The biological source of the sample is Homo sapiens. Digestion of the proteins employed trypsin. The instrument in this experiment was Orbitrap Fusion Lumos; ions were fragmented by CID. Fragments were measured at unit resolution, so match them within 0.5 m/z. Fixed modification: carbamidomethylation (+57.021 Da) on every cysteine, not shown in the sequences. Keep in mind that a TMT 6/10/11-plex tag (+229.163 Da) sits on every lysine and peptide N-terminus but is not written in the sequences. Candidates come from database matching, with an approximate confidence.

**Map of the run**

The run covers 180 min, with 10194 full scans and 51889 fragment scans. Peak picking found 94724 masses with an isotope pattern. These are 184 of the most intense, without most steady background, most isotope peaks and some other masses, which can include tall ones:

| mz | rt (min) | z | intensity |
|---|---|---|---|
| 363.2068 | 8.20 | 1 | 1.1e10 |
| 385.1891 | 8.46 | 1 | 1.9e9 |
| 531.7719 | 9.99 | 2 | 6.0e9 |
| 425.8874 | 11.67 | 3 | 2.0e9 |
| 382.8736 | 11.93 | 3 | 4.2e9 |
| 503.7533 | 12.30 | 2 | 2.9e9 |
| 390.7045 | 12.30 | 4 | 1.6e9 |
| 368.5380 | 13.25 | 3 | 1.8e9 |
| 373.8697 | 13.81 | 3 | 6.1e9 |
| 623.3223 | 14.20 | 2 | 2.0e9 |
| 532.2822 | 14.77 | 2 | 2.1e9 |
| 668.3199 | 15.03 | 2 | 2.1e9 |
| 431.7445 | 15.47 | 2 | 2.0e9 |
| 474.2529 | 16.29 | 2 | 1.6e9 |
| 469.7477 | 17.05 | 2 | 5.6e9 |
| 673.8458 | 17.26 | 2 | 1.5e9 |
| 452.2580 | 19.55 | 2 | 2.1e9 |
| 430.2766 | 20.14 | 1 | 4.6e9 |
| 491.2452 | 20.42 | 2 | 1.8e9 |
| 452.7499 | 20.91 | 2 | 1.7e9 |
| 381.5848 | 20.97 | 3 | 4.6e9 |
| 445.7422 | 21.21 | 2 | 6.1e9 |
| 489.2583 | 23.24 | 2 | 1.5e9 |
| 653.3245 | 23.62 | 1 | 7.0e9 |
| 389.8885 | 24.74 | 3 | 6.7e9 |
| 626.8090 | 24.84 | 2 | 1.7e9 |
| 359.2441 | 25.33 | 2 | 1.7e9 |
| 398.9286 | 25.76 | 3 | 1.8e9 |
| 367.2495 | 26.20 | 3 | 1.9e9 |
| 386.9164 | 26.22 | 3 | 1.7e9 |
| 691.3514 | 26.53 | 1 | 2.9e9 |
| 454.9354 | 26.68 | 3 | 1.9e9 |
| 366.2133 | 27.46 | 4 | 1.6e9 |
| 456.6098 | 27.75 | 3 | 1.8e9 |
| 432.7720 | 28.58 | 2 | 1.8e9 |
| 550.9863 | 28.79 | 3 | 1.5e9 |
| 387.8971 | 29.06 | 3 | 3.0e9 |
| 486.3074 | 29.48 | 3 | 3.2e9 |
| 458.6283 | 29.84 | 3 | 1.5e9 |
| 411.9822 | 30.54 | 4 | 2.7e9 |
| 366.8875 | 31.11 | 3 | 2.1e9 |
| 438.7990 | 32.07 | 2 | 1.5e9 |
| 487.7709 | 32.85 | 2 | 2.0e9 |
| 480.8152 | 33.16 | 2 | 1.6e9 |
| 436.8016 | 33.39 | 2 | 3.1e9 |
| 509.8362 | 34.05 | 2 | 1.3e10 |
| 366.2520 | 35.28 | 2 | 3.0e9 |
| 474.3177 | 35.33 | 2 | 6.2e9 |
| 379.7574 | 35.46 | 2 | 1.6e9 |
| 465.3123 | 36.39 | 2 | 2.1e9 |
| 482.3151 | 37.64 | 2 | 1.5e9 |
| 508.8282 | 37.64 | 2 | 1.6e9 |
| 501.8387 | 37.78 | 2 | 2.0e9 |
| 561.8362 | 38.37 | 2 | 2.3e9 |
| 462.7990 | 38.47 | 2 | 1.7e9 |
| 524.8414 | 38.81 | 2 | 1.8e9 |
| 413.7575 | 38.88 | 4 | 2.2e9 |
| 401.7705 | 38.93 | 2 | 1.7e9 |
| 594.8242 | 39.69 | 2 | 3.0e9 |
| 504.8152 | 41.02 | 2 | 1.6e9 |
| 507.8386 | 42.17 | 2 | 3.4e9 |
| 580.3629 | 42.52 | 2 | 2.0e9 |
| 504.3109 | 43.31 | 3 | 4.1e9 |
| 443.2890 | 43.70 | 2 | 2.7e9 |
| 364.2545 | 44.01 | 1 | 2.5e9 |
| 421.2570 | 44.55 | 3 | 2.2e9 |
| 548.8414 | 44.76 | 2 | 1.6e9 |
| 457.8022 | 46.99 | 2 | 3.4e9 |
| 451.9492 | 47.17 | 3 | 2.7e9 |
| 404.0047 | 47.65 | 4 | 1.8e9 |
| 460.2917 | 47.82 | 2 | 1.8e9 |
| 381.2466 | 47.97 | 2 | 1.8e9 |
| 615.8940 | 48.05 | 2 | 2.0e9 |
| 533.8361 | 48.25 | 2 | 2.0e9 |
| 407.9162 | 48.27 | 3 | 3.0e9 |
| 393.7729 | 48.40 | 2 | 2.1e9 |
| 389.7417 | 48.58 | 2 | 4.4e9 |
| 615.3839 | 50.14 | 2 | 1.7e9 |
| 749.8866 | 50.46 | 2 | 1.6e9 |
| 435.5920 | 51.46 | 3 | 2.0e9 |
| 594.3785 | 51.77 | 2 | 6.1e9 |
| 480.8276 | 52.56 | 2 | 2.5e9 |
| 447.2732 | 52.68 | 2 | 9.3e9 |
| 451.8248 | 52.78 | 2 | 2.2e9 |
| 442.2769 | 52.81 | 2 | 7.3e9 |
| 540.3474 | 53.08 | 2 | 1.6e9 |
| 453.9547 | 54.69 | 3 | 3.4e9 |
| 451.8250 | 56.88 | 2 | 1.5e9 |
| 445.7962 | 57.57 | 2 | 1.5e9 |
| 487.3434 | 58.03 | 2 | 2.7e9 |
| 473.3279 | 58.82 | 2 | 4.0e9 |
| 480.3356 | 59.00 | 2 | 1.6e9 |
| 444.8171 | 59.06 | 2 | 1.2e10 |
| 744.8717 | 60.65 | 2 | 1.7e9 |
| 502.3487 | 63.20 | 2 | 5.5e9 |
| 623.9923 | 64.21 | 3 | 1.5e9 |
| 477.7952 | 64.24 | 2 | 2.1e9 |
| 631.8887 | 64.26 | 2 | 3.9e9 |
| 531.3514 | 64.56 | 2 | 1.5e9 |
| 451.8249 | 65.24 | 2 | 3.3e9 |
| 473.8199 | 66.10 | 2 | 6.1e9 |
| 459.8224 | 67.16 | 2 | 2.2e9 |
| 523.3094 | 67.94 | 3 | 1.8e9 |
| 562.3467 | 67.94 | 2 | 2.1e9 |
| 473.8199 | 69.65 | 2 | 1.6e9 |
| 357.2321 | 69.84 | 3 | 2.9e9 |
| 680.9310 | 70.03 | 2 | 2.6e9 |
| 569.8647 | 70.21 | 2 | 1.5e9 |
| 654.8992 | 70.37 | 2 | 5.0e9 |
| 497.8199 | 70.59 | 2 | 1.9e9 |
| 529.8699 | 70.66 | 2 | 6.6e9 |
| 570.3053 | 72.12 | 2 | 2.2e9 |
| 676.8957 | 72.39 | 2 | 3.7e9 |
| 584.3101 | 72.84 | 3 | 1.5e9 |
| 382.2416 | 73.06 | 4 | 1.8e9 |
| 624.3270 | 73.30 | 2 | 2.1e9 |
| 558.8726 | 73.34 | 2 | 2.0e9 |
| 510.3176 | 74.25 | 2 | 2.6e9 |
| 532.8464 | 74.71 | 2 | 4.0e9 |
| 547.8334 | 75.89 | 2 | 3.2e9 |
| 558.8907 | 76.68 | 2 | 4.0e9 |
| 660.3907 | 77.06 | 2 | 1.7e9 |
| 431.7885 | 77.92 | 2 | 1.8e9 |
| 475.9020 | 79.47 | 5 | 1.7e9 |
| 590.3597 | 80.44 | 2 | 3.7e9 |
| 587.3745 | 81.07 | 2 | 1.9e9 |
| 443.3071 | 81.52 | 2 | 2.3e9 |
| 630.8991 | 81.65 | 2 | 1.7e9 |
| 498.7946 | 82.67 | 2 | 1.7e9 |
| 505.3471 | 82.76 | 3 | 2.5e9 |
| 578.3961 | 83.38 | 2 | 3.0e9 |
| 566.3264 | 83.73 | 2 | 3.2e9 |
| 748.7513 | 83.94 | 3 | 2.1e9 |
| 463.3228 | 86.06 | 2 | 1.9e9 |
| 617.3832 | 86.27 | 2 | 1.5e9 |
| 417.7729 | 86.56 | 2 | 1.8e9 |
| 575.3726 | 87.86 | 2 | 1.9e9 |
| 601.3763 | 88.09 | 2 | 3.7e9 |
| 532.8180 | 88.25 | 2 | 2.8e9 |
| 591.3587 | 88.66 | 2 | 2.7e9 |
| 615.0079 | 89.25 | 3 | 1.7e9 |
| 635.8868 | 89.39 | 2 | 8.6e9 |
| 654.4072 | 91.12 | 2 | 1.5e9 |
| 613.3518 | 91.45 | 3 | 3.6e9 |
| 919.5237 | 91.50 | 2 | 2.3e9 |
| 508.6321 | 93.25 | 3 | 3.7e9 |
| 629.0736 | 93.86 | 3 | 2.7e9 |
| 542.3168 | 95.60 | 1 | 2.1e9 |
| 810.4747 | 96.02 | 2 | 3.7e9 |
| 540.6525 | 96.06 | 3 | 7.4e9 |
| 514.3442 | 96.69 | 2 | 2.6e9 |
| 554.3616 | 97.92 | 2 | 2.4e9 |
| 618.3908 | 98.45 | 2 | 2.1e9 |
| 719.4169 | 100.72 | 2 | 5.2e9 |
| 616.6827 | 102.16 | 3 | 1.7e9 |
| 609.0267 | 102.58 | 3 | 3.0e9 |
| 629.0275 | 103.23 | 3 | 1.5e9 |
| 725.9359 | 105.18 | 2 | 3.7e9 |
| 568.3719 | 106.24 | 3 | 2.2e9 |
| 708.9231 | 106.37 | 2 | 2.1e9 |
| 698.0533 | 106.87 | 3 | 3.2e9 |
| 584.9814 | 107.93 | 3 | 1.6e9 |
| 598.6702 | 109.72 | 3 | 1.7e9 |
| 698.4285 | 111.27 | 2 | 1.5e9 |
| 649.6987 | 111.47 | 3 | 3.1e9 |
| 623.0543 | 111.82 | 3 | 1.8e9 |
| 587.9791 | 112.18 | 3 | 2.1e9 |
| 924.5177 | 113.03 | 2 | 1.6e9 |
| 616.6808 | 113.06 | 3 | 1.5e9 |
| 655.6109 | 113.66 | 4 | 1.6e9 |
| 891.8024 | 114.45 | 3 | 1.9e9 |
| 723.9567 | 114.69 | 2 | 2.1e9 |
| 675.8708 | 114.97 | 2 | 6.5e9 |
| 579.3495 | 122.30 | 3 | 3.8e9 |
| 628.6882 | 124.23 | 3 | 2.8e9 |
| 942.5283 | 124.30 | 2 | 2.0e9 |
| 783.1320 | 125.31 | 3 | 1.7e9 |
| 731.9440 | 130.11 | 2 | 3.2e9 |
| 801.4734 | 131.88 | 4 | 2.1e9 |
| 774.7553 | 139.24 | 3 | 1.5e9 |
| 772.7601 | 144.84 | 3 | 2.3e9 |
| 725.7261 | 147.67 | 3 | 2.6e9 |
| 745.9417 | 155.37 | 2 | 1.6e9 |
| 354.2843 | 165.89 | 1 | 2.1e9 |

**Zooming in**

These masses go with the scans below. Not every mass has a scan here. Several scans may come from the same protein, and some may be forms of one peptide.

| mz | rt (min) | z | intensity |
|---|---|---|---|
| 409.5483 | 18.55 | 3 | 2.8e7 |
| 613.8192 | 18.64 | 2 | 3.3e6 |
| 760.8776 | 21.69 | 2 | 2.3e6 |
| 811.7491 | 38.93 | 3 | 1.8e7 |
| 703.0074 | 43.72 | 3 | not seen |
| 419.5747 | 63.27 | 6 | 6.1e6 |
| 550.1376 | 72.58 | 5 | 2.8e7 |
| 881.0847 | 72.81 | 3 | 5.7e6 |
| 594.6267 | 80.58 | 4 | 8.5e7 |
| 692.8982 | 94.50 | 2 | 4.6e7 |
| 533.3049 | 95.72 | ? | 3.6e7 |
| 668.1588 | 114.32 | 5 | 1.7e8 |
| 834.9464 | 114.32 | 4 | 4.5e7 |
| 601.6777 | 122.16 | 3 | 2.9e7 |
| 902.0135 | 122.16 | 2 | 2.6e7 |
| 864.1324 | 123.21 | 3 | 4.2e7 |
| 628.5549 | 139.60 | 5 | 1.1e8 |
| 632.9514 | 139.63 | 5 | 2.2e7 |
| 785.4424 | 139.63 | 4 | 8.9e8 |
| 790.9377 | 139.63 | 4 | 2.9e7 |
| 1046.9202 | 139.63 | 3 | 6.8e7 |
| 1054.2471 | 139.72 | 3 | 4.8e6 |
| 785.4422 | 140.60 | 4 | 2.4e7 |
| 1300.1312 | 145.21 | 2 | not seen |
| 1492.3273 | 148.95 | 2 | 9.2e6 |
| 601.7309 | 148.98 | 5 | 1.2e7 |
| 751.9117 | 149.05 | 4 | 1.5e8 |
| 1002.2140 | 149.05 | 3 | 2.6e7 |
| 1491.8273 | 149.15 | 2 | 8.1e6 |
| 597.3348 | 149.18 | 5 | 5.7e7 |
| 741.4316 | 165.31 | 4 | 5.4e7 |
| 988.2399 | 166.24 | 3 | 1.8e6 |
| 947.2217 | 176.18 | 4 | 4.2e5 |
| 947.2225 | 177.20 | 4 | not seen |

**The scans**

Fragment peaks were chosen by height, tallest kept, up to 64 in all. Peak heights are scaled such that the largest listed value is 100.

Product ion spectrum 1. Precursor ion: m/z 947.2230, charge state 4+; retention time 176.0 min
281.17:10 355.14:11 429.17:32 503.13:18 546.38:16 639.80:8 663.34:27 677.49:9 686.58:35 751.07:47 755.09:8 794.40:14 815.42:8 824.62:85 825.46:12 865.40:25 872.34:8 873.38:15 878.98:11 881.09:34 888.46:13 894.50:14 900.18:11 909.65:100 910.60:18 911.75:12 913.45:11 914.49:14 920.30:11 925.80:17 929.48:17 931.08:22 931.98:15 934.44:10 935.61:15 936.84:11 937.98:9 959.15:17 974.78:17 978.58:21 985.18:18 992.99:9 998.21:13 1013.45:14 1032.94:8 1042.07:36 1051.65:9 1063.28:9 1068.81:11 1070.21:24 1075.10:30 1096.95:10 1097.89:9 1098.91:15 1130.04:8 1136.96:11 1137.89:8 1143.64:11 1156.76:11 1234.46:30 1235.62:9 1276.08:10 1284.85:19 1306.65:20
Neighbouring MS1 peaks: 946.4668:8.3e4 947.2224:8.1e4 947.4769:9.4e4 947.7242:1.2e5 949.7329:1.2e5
Assignment: SSAVM(ox)ALQEACEAYLVGLFEDTNLCAIHAK, probability 0.90
Protein: Histone H3.1 (H3C1, P68431)
Annotated peaks: 909.65: y14++; 824.62: y12++; 751.07: y11++; 686.58: y10++; 881.09: y13++; 429.17: y2-H2O; 1070.21: b18++; 985.18: b16++; 959.15: y15++; 546.38: a4; 935.61: b15++; 1013.45: b17++; 1143.64: b19++; 1096.95: y17++

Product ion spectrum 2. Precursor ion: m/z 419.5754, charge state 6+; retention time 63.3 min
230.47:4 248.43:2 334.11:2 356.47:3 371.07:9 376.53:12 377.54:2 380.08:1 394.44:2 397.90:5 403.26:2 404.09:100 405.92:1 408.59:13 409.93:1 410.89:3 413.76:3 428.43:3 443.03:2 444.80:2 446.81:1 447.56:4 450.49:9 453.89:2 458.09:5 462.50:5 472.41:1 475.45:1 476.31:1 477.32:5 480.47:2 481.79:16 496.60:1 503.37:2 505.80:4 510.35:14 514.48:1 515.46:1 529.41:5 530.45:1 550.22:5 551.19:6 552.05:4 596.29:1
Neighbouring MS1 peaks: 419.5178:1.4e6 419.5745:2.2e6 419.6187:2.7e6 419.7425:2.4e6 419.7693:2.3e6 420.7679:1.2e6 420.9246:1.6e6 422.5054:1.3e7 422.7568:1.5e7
Assignment: none found

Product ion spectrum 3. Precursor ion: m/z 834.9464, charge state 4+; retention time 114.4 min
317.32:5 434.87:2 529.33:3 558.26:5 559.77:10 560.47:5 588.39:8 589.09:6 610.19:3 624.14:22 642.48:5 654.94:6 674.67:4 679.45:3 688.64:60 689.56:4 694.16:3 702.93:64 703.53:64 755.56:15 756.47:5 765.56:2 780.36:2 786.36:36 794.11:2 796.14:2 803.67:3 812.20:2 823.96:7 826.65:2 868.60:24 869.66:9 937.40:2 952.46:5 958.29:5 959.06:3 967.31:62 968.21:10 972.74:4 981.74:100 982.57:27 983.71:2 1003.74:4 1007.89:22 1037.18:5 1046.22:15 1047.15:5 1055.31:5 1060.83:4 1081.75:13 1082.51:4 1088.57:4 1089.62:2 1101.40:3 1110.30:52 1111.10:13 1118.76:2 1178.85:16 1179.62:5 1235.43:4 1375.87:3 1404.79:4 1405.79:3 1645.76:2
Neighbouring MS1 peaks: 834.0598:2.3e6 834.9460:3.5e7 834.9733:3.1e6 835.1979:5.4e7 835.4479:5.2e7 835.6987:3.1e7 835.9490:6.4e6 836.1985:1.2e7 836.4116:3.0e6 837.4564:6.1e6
Assignment: VAELLLLHGAEPNCADPATLTRPVHDAAR, probability 0.99
Protein: Cyclin-dependent kinase inhibitor 2A (CDKN2A, P42771) (or a close relative)
Annotated peaks: 981.74: b7 or y18++; 702.93: y13++; 967.31: b16++; 688.64: b11++; 1110.30: y21++; 786.36: y22+++; 868.60: b6; 1007.89: b26+++; 624.14: b10++; 1178.85: y22++; 755.56: b5; 1046.22: y19++; 1081.75: y20++; 559.77: b8++; 869.66: b6 M+1; 588.39: b9++; 317.32: y3; 642.48: b4; 756.47: b5 M+1; 1235.43: y23++; 1375.87: b11; 529.33: b3; 796.14: y15++; 765.56: y7; 794.11: b13++

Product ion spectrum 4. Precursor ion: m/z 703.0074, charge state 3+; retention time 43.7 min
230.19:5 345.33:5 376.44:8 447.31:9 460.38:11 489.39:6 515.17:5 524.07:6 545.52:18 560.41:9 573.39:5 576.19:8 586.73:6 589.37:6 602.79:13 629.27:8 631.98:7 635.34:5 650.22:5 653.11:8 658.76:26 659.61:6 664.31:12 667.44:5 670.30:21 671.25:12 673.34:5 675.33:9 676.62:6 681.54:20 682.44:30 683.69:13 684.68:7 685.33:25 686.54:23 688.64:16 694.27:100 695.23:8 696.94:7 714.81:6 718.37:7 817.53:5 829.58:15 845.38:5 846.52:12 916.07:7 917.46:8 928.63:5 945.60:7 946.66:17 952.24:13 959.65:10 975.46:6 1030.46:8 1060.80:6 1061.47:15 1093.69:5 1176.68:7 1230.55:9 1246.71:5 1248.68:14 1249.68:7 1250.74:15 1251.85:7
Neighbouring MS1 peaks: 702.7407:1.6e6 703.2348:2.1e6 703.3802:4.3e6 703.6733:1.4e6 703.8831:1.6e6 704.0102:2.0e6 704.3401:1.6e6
Assignment: none found

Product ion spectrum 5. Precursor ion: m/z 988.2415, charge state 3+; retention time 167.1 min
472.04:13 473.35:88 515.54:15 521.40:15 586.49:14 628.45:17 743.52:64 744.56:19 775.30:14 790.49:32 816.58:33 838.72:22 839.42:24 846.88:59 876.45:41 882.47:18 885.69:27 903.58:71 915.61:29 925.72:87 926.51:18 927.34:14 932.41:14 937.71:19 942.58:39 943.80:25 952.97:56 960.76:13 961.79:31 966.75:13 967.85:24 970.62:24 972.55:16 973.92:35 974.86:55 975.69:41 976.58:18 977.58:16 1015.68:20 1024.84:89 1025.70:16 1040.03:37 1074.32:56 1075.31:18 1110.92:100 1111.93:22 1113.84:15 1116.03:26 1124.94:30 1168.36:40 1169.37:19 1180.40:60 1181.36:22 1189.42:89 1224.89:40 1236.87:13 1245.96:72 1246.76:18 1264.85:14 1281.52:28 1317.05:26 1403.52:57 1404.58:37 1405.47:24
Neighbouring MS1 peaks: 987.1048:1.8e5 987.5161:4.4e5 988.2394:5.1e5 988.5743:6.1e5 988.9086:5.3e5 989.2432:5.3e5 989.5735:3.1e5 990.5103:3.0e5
Assignment: TALLDAAGVASLLTTAEVVVTEIPK and a sodium ion in place of a proton (+21.982 Da), position not fixed by the fragments, probability 0.90
Protein: 60 kDa heat shock protein, mitochondrial (HSPD1, P10809)
Annotated peaks: 1110.92: y20++; 1024.84: b19++; 1189.42: b22++; 473.35: y2; 925.72: b17++; 1245.96: b23++; 743.52: b5; 1180.40: b22-H2O++; 1074.32: b20++; 974.86: b18++; 1168.36: y21++; 1224.89: y22++; 942.58: b8; 1040.03: y18++; 816.58: y5; 961.79: y16++; 1124.94: b21++; 915.61: y6; 1281.52: y23++; 885.69: b7; 1317.05: y24++; 1015.68: b19-H2O++; 744.56: b5 M+1; 882.47: y14++; 628.45: b4; 515.54: b3; 1113.84: y8; 586.49: y3; 1264.85: y9; 1236.87: b23-H2O++

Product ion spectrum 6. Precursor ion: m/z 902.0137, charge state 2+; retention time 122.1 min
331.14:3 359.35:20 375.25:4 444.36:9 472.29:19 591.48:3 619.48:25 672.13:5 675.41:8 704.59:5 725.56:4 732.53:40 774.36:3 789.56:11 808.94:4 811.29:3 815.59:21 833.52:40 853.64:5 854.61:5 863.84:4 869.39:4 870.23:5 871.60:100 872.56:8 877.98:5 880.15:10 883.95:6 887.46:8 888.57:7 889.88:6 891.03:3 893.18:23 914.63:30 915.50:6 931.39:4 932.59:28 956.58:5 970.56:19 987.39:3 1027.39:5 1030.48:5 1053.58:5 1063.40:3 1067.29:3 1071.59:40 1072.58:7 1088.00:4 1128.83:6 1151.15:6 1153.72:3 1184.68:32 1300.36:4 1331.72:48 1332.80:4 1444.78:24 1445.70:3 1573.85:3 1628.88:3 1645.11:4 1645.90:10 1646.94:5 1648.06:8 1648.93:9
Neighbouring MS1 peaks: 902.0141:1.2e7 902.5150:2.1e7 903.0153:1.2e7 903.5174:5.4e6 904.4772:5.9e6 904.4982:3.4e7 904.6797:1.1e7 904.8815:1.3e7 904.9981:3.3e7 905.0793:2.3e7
Assignment: EIFLTVPVGGGESLR, probability 0.99
Protein: Borealin (CDCA8, Q53HL2)
Annotated peaks: 871.60: y9; 1331.72: y13; 833.52: b5; 1071.59: y11; 732.53: b4; 1184.68: y12; 914.63: b6-H2O; 932.59: b6; 619.48: b3; 1444.78: y14; 893.18: p-H2O++; 815.59: b5-H2O; 359.35: b1; 970.56: y10; 472.29: b2; 444.36: a2; 872.56: y9 M+1; 675.41: y7; 1072.58: y11 M+1; 1128.83: b8; 915.50: b6-H2O M+1; 704.59: a4; 1053.58: y11-H2O; 1332.80: y13 M+1; 375.25: y3; 331.14: a1; 1445.70: y14 M+1; 1628.88: b14; 591.48: a3; 774.36: y8

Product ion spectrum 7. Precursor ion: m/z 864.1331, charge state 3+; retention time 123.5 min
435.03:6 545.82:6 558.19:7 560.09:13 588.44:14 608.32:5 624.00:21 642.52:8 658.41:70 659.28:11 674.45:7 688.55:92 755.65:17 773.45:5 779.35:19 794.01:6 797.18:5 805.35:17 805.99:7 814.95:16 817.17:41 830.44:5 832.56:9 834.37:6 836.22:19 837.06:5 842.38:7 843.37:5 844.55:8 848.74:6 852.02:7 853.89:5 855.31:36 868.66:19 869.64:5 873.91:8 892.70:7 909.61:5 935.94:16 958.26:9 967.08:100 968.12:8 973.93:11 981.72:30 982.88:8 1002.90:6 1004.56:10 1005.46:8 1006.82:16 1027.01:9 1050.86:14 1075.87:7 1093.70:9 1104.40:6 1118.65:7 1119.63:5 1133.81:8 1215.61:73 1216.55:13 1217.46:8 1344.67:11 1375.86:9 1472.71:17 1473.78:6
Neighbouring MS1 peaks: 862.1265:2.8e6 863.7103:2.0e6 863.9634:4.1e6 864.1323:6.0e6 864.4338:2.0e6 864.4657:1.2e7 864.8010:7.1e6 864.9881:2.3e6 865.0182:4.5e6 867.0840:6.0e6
Against scan 3, this peptide measures about 746.38 Da lighter. Recurring here: that scan's b5, b6, b9++, b10++, b11, b11++, b13++ and b16++. Shifted by that mass, divided by the ion's charge: scan 3's y22++ to 805.35 (y15++ here).
Assignment: VAELLLLHGAEPNCADPATLTR, probability 0.99
Protein: Cyclin-dependent kinase inhibitor 2A (CDKN2A, P42771) (or a close relative)
Annotated peaks: 967.08: b16++; 688.55: b11++; 1215.61: y11; 658.41: y6; 981.72: b7; 624.00: b10++; 868.66: b6; 755.65: b5; 805.35: y15++; 1472.71: y14; 588.44: b9++; 560.09: b8++ or y10++; 1216.55: y11 M+1; 659.28: y6 M+1; 1344.67: y12; 1004.56: y9; 958.26: b16-H2O++; 1375.86: b11; 844.55: y8; 873.91: b14++; 982.88: b7 M+1; 642.52: b4; 794.01: b13++; 1473.78: y14 M+1; 773.45: y7; 608.32: y11++; 869.64: b6 M+1

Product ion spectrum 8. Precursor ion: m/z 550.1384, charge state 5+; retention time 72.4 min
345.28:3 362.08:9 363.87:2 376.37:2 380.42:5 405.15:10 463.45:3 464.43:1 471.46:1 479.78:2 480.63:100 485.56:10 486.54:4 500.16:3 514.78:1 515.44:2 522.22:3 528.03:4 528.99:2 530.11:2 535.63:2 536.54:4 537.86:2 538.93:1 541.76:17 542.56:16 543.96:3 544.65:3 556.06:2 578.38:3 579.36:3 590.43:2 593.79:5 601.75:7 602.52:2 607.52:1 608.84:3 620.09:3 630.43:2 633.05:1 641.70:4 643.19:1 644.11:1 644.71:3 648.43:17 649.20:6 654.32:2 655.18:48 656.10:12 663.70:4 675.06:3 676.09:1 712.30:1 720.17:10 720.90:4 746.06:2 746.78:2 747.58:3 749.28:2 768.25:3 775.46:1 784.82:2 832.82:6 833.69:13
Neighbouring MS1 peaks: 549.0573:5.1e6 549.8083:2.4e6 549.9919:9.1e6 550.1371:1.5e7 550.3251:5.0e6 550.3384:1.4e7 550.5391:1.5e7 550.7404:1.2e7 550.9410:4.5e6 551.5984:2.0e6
Assignment: DGKPLLPEPEEKPKPR, probability 0.95
Protein: Calpastatin (CAST, P20810)
Annotated peaks: 480.63: y8+++; 655.18: b8++; 541.76: b6++; 720.17: y8++; 485.56: b5++; 345.28: b1

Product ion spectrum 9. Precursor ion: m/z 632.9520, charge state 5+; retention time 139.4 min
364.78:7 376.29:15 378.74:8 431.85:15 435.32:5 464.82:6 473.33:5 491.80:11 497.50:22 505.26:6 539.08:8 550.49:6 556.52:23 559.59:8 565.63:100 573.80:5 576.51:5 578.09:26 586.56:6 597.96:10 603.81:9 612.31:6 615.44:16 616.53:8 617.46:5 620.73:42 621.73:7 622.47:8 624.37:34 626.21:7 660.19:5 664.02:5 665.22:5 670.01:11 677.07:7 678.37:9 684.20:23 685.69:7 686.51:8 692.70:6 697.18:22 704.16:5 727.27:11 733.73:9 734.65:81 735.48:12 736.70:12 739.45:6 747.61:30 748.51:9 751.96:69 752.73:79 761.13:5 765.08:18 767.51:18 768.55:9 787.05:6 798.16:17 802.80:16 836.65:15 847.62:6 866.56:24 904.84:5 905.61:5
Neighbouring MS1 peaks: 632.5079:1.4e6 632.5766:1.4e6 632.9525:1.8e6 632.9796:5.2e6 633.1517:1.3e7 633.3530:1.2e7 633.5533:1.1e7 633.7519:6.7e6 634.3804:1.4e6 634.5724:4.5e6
Assignment: RIQEIIEQLDVTTSEYEKEK plus a sodium ion in place of a proton (+21.982 Da), site not determined, probability 0.90
Protein: 60 kDa heat shock protein, mitochondrial (HSPD1, P10809)
Annotated peaks: 565.63: y10+++; 734.65: b10++; 620.73: b8++; 747.61: y8++; 578.09: y5++; 556.52: b7++; 684.20: y13+++; 765.08: y15+++; 798.16: y9++; 376.29: y1; 431.85: y3++; 491.80: b6++; 727.27: y14+++; 603.81: y11+++; 847.62: y10++; 739.45: b4-NH3; 505.26: y2

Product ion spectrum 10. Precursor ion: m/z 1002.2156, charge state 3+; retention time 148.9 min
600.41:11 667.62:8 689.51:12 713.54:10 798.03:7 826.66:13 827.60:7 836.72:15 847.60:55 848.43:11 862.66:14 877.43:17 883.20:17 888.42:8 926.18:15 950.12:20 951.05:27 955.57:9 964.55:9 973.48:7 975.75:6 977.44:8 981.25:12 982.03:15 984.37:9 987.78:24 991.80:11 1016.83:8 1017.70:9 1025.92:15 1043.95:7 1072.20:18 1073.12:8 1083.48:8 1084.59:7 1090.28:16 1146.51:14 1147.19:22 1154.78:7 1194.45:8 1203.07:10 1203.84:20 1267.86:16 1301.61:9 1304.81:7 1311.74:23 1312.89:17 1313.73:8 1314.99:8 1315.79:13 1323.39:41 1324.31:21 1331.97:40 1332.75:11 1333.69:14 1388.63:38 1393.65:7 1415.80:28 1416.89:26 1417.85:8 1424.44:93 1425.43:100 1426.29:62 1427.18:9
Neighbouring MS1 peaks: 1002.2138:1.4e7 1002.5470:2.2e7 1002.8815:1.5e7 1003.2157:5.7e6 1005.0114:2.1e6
Assignment: IQEIIEQLDVTTSEYEKEK and a sodium ion in place of a proton (+21.982 Da), position not fixed by the fragments, probability 0.90
Protein: 60 kDa heat shock protein, mitochondrial (HSPD1, P10809)
Annotated peaks: 847.60: y10++; 1331.97: y18++; 1311.74: b9; 1072.20: b16++; 1312.89: b9 M+1; 1090.28: y14++; 1267.86: y17++; 1025.92: y13++; 926.18: b14++; 862.66: y3; 1146.51: y15++; 826.66: b5; 600.41: b3; 991.80: y4; 713.54: b4; 1203.07: y16++; 955.57: b6; 888.42: y18+++; 1083.48: b7; 1154.78: y5; 973.48: y4-H2O; 827.60: b5 M+1

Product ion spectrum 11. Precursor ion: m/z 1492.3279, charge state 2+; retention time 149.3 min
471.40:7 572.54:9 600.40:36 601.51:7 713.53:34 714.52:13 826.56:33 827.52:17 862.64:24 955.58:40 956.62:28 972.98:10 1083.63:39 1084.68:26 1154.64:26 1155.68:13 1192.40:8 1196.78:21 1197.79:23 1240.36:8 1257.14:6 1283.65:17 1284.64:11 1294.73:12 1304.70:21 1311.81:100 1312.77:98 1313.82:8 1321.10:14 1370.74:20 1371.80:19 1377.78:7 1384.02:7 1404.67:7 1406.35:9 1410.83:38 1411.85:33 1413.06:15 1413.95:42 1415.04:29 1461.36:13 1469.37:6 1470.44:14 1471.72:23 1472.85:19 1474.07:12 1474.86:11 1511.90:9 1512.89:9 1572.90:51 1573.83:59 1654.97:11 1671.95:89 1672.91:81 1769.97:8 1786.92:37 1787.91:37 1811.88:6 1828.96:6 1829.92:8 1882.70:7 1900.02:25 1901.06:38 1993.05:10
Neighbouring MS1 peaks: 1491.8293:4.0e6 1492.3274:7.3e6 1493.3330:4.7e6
Assignment: IQEIIEQLDVTTSEYEKEK selected as M+1, probability 0.85; or IQEIIEQ(deam)LDVTTSEYEKEK, probability 0.10
Protein: 60 kDa heat shock protein, mitochondrial (HSPD1, P10809)
Annotated peaks for the leading candidate: 1311.81: b9; 1312.77: b9 M+1; 1671.95: y10; 1672.91: y10 M+1; 1573.83: y9 M+1; 1572.90: y9; 955.58: b6; 1083.63: b7; 1410.83: b10; 1787.91: y11 M+1; 1786.92: y11; 600.40: b3; 713.53: b4; 1411.85: b10 M+1; 826.56: b5; 956.62: b6 M+1; 1154.64: y5; 1084.68: b7 M+1; 1900.02: y12; 862.64: y3; 1471.72: y8; 1196.78: b8; 1370.74: y7; 1472.85: y8 M+1; 1371.80: y7 M+1; 1283.65: y6; 827.52: b5 M+1; 1155.68: y5 M+1; 714.52: b4 M+1; 1294.73: b9-NH3; 1284.64: y6 M+1; 1654.97: y10-NH3; 1512.89: b11 M+1; 1511.90: b11; 1769.97: y11-NH3; 1192.40: y16++; 1829.92: b14 M+1; 601.51: b3 M+1; 471.40: b2; 1828.96: b14; 1257.14: y17++; 1811.88: b14-NH3

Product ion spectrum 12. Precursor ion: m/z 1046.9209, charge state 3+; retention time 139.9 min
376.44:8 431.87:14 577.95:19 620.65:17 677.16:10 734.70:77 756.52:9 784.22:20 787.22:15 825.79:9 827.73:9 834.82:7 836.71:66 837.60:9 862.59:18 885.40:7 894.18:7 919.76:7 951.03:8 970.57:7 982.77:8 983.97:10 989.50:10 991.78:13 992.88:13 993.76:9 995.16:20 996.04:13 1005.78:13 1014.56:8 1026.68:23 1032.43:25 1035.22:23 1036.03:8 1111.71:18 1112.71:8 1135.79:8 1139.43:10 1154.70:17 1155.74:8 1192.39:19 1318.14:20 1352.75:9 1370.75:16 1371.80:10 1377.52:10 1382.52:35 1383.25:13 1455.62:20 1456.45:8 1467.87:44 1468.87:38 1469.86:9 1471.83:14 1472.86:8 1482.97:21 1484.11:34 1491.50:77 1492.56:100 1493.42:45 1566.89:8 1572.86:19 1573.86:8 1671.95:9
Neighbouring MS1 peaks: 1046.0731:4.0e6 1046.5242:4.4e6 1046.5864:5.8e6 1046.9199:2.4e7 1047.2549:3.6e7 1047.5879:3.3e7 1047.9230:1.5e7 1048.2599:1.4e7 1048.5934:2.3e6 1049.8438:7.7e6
Compared with scan 9, this peptide measures about 21.98 Da lighter. The peaks in common include scan 9's b8++, b10++, y1, y3++ and y5++. Moved by the same mass, divided by the ion's charge: that scan's y9++ to 787.22, y10++ to 836.71.
Assignment: RIQEIIEQLDVTTSEYEKEK, probability 0.99
Protein: 60 kDa heat shock protein, mitochondrial (HSPD1, P10809)
Annotated peaks: 734.70: b10++; 836.71: y10++; 1467.87: b10; 1468.87: b10 M+1; 1382.52: b19++; 784.22: b11++; 1318.14: b18++; 1192.39: y16++; 1572.86: y9; 577.95: y5++; 862.59: y3; 1111.71: b7; 620.65: b8++; 1154.70: y5; 1370.75: y7; 787.22: y9++; 431.87: y3++; 1471.83: y8; 1005.78: y13-H2O++; 992.88: b15++; 1371.80: y7 M+1; 1139.43: b17++; 1377.52: y19++; 756.52: b4; 1671.95: y10; 1352.75: b9 or y7-H2O; 1472.86: y8 M+1; 376.44: y1; 1155.74: y5 M+1; 1112.71: b7 M+1; 1014.56: y13++; 1566.89: b11; 1573.86: y9 M+1; 982.77: b6; 1135.79: y15++; 919.76: b14-H2O++; 894.18: y11++; 834.82: b12++

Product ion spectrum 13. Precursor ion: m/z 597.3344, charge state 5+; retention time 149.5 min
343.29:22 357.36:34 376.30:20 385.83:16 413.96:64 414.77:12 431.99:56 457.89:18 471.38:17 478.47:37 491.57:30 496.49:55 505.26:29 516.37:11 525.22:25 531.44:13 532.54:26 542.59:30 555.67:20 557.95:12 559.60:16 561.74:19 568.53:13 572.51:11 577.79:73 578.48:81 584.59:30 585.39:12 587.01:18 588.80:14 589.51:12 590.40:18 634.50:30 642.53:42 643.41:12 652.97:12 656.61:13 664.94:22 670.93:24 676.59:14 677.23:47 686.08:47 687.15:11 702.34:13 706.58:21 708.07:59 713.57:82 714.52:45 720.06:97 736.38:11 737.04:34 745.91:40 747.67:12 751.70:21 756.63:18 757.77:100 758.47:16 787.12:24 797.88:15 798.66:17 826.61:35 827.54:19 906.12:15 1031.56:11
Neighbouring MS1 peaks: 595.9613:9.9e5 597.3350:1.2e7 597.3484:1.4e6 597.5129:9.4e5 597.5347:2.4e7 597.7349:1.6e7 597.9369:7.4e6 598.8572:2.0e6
Relative to scan 12, this peptide measures about 156.11 Da lighter. The peaks in common include scan 12's y1, y3++ and y9++. Shifted by that mass, divided by the ion's charge: scan 12's b6 to 826.61 (b5 here), b10++ to 656.61 (b9++ here), b12++ to 756.63 (b11++ here).
Assignment: IQEIIEQLDVTTSEYEKEK, probability 0.99
Protein: 60 kDa heat shock protein, mitochondrial (HSPD1, P10809)
Annotated peaks: 757.77: y15+++; 720.06: y14+++; 713.57: b4; 431.99: y3++; 496.49: y4++; 686.08: y7++; 714.52: b4 M+1; 642.53: y6++; 826.61: b5; 505.26: y2; 787.12: y9++; 343.29: b1; 376.30: y1; 827.54: b5 M+1; 756.63: b11++; 471.38: b2; 656.61: b9++; 747.67: b11-H2O++; 572.51: a3

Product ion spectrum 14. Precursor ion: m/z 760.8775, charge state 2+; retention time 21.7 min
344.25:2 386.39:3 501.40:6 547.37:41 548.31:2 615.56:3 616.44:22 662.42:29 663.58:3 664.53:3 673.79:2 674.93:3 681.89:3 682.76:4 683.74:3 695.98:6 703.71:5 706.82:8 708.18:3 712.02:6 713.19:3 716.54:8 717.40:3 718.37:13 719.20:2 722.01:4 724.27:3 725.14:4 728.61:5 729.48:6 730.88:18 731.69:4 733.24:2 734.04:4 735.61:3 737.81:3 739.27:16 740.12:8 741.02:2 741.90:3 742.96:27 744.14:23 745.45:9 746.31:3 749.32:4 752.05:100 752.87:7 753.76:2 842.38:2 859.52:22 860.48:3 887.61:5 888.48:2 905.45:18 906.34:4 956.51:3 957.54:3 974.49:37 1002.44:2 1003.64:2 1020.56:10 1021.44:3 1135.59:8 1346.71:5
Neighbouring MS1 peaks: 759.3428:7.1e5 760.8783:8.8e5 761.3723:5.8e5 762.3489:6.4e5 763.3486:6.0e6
Assignment: RDDQDDVSSVR, probability 0.99
Protein: La-related protein 1B (LARP1B, Q659C4)
Annotated peaks: 752.05: p-H2O++; 547.37: y5; 974.49: b6; 662.42: y6; 859.52: b5; 616.44: b3; 905.45: y8; 1020.56: y9; 716.54: a4; 1135.59: y10; 501.40: b2; 1346.71: b10; 906.34: y8 M+1; 956.51: b6-H2O; 860.48: b5 M+1; 663.58: y6 M+1; 386.39: b1; 1021.44: y9 M+1; 548.31: y5 M+1; 1002.44: y9-H2O; 344.25: y3-NH3; 842.38: b5-NH3

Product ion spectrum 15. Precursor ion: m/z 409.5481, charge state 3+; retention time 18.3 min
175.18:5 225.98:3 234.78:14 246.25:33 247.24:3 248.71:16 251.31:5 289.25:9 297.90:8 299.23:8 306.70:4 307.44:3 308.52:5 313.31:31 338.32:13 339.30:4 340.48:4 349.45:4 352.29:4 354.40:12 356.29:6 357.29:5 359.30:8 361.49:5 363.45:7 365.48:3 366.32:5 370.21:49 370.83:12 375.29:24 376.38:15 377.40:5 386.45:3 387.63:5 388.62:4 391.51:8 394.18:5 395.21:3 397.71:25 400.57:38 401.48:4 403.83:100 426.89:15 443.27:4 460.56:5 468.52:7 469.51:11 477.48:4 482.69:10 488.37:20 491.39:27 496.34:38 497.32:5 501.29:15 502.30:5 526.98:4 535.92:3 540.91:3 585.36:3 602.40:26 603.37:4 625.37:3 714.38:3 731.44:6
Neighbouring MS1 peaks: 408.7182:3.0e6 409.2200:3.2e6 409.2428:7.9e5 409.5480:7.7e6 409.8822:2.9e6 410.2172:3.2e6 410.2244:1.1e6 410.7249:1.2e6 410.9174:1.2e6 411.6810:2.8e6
Assignment: EHENLEAR, probability 0.99
Protein: Junctional cadherin 5-associated protein (JCAD, Q9P266)
Annotated peaks: 403.83: p-H2O+++; 370.21: b4++; 496.34: b2; 246.25: y2; 313.31: b3++; 491.39: b6++; 602.40: y5; 375.29: y3; 488.37: y4; 248.71: b2++; 426.89: b5++; 359.30: b1; 731.44: y6; 497.32: b2 M+1; 366.32: y6++; 175.18: y1; 603.37: y5 M+1; 625.37: b3

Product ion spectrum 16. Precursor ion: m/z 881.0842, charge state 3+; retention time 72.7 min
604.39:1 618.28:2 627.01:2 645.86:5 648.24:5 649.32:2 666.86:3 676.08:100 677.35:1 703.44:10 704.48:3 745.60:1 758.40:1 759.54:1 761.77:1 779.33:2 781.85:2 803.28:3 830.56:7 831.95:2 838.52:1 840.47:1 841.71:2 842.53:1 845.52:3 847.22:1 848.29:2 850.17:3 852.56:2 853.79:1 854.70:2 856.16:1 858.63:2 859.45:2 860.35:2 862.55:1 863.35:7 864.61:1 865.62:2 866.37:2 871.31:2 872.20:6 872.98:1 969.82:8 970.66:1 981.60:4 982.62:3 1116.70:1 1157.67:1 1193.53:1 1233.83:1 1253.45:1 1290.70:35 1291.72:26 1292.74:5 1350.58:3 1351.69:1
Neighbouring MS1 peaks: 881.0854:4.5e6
Assignment: TAGEDCRSEDPPDELGPPLAER selected as M+1, probability 0.90
Protein: GrpE protein homolog 2, mitochondrial (GRPEL2, Q8TAA5)
Annotated peaks: 676.08: b10++; 1290.70: y12; 1291.72: y12 M+1; 703.44: b5 or y13++; 863.35: b6; 830.56: b13++; 645.86: y12++; 981.60: y9; 1350.58: b10; 852.56: y8; 1351.69: b10 M+1

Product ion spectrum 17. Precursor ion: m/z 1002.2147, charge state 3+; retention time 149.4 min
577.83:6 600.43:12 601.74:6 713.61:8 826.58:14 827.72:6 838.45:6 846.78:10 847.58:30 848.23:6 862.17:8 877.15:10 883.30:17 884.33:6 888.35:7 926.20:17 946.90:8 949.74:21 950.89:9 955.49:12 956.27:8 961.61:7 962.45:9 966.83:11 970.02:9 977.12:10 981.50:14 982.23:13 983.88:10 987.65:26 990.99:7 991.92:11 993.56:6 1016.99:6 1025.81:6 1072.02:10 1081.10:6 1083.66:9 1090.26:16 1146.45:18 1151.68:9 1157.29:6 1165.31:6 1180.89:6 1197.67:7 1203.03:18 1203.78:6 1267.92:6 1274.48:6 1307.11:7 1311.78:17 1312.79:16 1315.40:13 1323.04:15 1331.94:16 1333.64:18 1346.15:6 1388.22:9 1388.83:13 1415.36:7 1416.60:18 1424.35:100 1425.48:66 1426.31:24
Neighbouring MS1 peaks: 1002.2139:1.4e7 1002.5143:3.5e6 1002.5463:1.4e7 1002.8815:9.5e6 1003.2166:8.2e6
Same precursor as scan 10. A modification may sit on another residue here, which would move the fragments between the two sites. Shared peaks include scan 10's b16++, y13++, y14++, y15++, y16++, y17++, y18++ and y18+++.
Assignment: IQEIIEQLDVTTSEYEKEK, carrying a sodium ion in place of a proton (+21.982 Da) at an undetermined site, probability 0.90
Protein: 60 kDa heat shock protein, mitochondrial (HSPD1, P10809)
Annotated peaks: 1146.45: y15++; 1333.64: b9; 1203.03: y16++; 926.20: b14++; 1090.26: y14++; 1331.94: y18++; 826.58: b5; 1315.40: b18++; 600.43: b3; 955.49: b6; 1072.02: b16++; 1083.66: b7; 713.61: b4; 888.35: y18+++; 961.61: y12++; 1025.81: y13++; 1267.92: y17++; 1081.10: y14-H2O++; 827.72: b5 M+1

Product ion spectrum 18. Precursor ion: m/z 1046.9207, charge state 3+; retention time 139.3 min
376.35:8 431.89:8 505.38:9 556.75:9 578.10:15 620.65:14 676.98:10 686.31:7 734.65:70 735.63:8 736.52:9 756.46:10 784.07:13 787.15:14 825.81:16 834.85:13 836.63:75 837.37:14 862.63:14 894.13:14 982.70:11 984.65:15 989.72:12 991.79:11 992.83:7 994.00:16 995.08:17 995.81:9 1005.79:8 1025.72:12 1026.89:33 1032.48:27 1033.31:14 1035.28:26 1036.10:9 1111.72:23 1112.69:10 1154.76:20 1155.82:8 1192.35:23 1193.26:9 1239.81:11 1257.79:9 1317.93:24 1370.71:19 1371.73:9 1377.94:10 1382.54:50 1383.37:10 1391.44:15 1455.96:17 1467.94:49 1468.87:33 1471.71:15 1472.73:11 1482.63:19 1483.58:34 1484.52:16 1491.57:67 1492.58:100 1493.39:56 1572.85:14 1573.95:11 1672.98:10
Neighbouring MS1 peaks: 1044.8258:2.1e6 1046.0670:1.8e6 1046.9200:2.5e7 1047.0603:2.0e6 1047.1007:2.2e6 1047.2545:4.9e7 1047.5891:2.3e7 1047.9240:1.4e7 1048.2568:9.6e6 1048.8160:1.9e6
The same precursor as scan 12. Recurring here: that scan's y5++, y7, y8, y9, y9++, y10++, y11++ and y16++.
Assignment: RIQEIIEQLDVTTSEYEKEK, probability 0.99
Protein: 60 kDa heat shock protein, mitochondrial (HSPD1, P10809)
Annotated peaks: 836.63: y10++; 734.65: b10++; 1382.54: b19++; 1467.94: b10; 1468.87: b10 M+1; 1317.93: b18++; 1192.35: y16++; 1111.72: b7; 1154.76: y5; 1370.71: y7; 578.10: y5++; 1471.71: y8; 620.65: b8++; 894.13: y11++; 1572.85: y9; 862.63: y3; 787.15: y9++; 784.07: b11++; 834.85: b12++; 1239.81: b8; 1573.95: y9 M+1; 982.70: b6; 991.79: y4; 1472.73: y8 M+1; 1112.69: b7 M+1; 756.46: b4; 676.98: b9++ or y13+++; 1371.73: y7 M+1; 736.52: y8++; 505.38: y2; 1005.79: y13-H2O++; 1155.82: y5 M+1; 431.89: y3++; 376.35: y1; 686.31: y7++; 992.83: y4 M+1

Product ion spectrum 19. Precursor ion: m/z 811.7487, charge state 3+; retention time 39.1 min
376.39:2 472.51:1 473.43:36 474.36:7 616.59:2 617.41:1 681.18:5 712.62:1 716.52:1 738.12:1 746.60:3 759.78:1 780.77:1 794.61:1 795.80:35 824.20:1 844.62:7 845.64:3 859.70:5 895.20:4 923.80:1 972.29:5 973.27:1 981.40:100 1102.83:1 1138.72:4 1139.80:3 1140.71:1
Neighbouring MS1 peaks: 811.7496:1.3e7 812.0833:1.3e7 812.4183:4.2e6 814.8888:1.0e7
Assignment: EEEEQKEGGDGAAGDPK, probability 0.99
Protein: 28 kDa heat- and acid-stable phosphoprotein (PDAP1, Q13442)
Annotated peaks: 981.40: b15++; 473.43: y2; 795.80: b10++; 474.36: y2 M+1; 681.18: b7++; 859.70: b12++; 972.29: b15-H2O++; 895.20: b13++; 746.60: b4; 376.39: y1; 716.52: y5

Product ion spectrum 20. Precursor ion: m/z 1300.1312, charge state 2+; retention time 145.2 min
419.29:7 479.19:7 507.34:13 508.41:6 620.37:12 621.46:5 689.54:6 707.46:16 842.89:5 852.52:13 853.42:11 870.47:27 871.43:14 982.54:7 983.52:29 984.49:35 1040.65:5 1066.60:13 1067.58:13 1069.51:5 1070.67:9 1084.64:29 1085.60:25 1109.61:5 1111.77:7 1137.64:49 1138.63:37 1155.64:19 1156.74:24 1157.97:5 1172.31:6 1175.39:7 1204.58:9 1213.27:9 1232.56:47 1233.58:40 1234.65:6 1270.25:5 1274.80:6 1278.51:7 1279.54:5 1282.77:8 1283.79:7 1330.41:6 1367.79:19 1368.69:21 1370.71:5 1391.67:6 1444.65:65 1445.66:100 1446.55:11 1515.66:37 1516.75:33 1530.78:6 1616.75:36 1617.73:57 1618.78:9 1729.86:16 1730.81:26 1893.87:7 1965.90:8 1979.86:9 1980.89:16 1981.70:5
Assignment: NYLSYLTAPDYSAFETDIMR, probability 0.99
Protein: Pre-mRNA-splicing factor SPF27 (BCAS2, O75934)
Annotated peaks: 1444.65: y12; 1617.73: b12; 1137.64: b8-H2O; 1232.56: y10; 1233.58: y10 M+1; 1138.63: b8-H2O M+1; 1515.66: y13; 1616.75: y14; 1516.75: y13 M+1; 1084.64: b7; 983.52: b6; 870.47: b5; 1085.60: b7 M+1; 1368.69: b10 M+1; 1155.64: b8; 1367.79: b10; 707.46: b4; 1729.86: y15; 871.43: b5 M+1; 507.34: b2; 852.52: b5-H2O; 1067.58: b7-NH3; 1066.60: b7-H2O; 620.37: b3; 1618.78: b12 M+1; 1979.86: y17; 479.19: a2; 982.54: y8; 419.29: y3; 689.54: b4-H2O; 508.41: b2 M+1; 1530.78: b11; 621.46: b3 M+1; 1069.51: y9

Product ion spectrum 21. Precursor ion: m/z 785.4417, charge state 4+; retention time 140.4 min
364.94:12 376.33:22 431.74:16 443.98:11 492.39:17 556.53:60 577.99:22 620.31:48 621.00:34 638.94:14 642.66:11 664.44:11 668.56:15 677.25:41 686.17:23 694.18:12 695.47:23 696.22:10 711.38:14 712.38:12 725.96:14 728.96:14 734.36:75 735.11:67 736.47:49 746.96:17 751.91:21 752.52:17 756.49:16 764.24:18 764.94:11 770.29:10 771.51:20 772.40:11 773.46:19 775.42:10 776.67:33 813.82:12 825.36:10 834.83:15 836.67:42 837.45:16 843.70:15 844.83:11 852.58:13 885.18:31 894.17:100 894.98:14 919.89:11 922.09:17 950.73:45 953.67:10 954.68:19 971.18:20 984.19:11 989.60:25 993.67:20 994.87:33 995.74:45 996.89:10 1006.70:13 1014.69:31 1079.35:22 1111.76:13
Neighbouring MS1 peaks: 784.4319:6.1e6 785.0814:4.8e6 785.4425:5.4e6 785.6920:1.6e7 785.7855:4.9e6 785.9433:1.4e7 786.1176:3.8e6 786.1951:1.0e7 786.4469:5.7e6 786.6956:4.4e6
The same neutral mass as scan 18, in a different charge state. Recurring here: scan 18's b8++, b10++, b12++, y1, y5++, y8++, y10++ and y11++.
Assignment: RIQEIIEQLDVTTSEYEKEK, probability 0.99
Protein: 60 kDa heat shock protein, mitochondrial (HSPD1, P10809)
Annotated peaks: 894.17: y11++; 734.36: b10++; 556.53: b7++; 736.47: y8++; 620.31: b8++; 950.73: y12++; 836.67: y10++; 1014.69: y13++; 885.18: b13++; 376.33: y1; 1079.35: y14++; 577.99: y5++; 756.49: b4; 834.83: b12++; 1111.76: b7

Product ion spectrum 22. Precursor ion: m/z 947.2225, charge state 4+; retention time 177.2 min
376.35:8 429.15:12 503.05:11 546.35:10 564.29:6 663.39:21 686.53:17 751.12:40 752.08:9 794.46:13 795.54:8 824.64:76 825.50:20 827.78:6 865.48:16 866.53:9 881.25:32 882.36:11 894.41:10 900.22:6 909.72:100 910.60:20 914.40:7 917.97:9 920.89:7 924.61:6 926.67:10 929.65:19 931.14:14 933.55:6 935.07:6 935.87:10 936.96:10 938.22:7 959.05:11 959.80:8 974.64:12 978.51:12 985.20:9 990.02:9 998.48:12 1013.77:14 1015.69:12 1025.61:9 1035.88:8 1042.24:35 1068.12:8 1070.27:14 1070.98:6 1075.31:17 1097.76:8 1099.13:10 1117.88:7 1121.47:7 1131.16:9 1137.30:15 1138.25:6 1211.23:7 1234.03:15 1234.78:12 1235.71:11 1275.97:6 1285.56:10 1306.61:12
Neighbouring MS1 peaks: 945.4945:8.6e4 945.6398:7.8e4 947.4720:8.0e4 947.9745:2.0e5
The same precursor as scan 1. Recurring here: scan 1's b17++, b18++, y10++, y11++, y12++, y13++, y14++ and y15++.
Assignment: SSAVM(ox)ALQEACEAYLVGLFEDTNLCAIHAK, probability 0.75; or something unlisted, probability 0.25
Protein: Histone H3.1 (H3C1, P68431), if the peptide is right
Annotated peaks: 909.72: y14++; 824.64: y12++; 751.12: y11++; 881.25: y13++; 686.53: y10++; 1013.77: b17++; 1070.27: b18++; 1015.69: y16++ or b8-H2O; 959.05: y15++; 926.67: b15-H2O++; 546.35: a4; 935.87: b15++; 985.20: b16++

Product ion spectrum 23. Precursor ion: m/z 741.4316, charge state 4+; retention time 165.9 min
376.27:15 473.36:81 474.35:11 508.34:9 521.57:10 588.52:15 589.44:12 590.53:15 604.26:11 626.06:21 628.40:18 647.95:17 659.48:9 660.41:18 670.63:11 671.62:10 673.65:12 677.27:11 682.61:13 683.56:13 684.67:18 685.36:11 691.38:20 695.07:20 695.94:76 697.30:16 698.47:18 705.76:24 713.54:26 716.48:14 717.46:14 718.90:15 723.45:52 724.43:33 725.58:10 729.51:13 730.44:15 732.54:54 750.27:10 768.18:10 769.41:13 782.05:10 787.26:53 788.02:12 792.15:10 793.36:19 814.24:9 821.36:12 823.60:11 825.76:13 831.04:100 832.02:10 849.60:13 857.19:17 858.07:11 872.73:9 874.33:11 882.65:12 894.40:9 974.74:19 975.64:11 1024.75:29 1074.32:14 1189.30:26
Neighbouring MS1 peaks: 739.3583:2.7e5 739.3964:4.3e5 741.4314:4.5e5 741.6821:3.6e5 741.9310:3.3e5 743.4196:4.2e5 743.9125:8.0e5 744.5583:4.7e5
Assignment: TALLDAAGVASLLTTAEVVVTEIPK plus a sodium ion in place of a proton (+21.982 Da), site not determined, probability 0.40; or something unlisted, probability 0.60
Protein: 60 kDa heat shock protein, mitochondrial (HSPD1, P10809), if the peptide is right
Annotated peaks: 473.36: y2; 1024.75: b19++; 713.54: b13++; 1189.30: b22++; 628.40: b4; 698.47: y4-NH3; 376.27: y1; 1074.32: b20++; 769.41: y12++; 882.65: y14++; 474.35: y2 M+1

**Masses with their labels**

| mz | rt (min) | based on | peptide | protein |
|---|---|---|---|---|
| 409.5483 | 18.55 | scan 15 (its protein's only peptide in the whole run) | EHENLEAR | JCAD (rests on one peptide) |
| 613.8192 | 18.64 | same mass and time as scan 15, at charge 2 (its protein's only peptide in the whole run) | EHENLEAR | JCAD (rests on one peptide) |
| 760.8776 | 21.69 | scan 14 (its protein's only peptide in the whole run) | RDDQDDVSSVR | LARP1B (rests on one peptide) |
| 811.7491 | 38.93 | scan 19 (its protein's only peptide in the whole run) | EEEEQKEGGDGAAGDPK | PDAP1 (rests on one peptide) |
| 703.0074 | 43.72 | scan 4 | no label | - |
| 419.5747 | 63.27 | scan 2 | no label | - |
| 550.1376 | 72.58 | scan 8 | DGKPLLPEPEEKPKPR | CAST |
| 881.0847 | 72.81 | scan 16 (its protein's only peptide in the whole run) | TAGEDCRSEDPPDELGPPLAER selected as M+1 | GRPEL2 (rests on one peptide) |
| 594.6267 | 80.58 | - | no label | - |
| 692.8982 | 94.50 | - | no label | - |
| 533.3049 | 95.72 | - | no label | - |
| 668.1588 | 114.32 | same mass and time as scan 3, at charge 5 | VAELLLLHGAEPNCADPATLTRPVHDAAR | CDKN2A (or a close relative) |
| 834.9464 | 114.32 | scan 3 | VAELLLLHGAEPNCADPATLTRPVHDAAR | CDKN2A (or a close relative) |
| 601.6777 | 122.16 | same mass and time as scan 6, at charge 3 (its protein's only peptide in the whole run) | EIFLTVPVGGGESLR | CDCA8 (rests on one peptide) |
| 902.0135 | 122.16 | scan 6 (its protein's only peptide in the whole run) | EIFLTVPVGGGESLR | CDCA8 (rests on one peptide) |
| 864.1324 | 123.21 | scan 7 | VAELLLLHGAEPNCADPATLTR | CDKN2A (or a close relative) |
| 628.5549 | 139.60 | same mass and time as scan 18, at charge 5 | RIQEIIEQLDVTTSEYEKEK | HSPD1 |
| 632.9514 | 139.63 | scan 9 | RIQEIIEQLDVTTSEYEKEK and a sodium ion in place of a proton (+21.982 Da), position not fixed by the fragments | HSPD1 |
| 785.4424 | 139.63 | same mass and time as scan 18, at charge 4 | RIQEIIEQLDVTTSEYEKEK | HSPD1 |
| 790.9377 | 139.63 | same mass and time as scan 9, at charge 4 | RIQEIIEQLDVTTSEYEKEK plus a sodium ion in place of a proton (+21.982 Da), site not determined | HSPD1 |
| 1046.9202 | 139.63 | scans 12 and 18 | RIQEIIEQLDVTTSEYEKEK | HSPD1 |
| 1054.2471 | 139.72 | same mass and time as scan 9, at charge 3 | RIQEIIEQLDVTTSEYEKEK + a sodium ion in place of a proton (+21.982 Da) (site open) | HSPD1 |
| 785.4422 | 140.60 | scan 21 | RIQEIIEQLDVTTSEYEKEK | HSPD1 |
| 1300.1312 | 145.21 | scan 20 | NYLSYLTAPDYSAFETDIMR | BCAS2 |
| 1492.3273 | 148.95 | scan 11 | IQEIIEQLDVTTSEYEKEK selected as M+1 | HSPD1 |
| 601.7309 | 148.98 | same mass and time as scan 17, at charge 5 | IQEIIEQLDVTTSEYEKEK and a sodium ion in place of a proton (+21.982 Da), position not fixed by the fragments | HSPD1 |
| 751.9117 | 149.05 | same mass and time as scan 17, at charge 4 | IQEIIEQLDVTTSEYEKEK, carrying a sodium ion in place of a proton (+21.982 Da) at an undetermined site | HSPD1 |
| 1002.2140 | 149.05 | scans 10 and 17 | IQEIIEQLDVTTSEYEKEK + a sodium ion in place of a proton (+21.982 Da) (site open) | HSPD1 |
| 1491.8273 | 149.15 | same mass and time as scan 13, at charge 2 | IQEIIEQLDVTTSEYEKEK | HSPD1 |
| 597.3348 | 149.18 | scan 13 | IQEIIEQLDVTTSEYEKEK | HSPD1 |
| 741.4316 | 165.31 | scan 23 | TALLDAAGVASLLTTAEVVVTEIPK + a sodium ion in place of a proton (+21.982 Da) (site open) (only a guess) | HSPD1, if the peptide is right |
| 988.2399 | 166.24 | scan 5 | TALLDAAGVASLLTTAEVVVTEIPK, carrying a sodium ion in place of a proton (+21.982 Da) at an undetermined site | HSPD1 |
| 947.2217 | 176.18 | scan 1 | SSAVM(ox)ALQEACEAYLVGLFEDTNLCAIHAK | H3C1 |
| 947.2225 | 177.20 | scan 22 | SSAVM(ox)ALQEACEAYLVGLFEDTNLCAIHAK (uncertain) | H3C1, if the peptide is right |

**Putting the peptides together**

- Scans 3 and 7: 2 peptides of Cyclin-dependent kinase inhibitor 2A (CDKN2A, P42771). These scans cover residues 59-87 of its 156 residues. Each could also come from a close relative.
- Scans 5, 9, 10, 11, 12, 13, 17, 18 and 21: 3 peptides of 60 kDa heat shock protein, mitochondrial (HSPD1, P10809). These scans cover residues 370-389 and 527-551 of its 573 residues. Scan 23 may belong here too.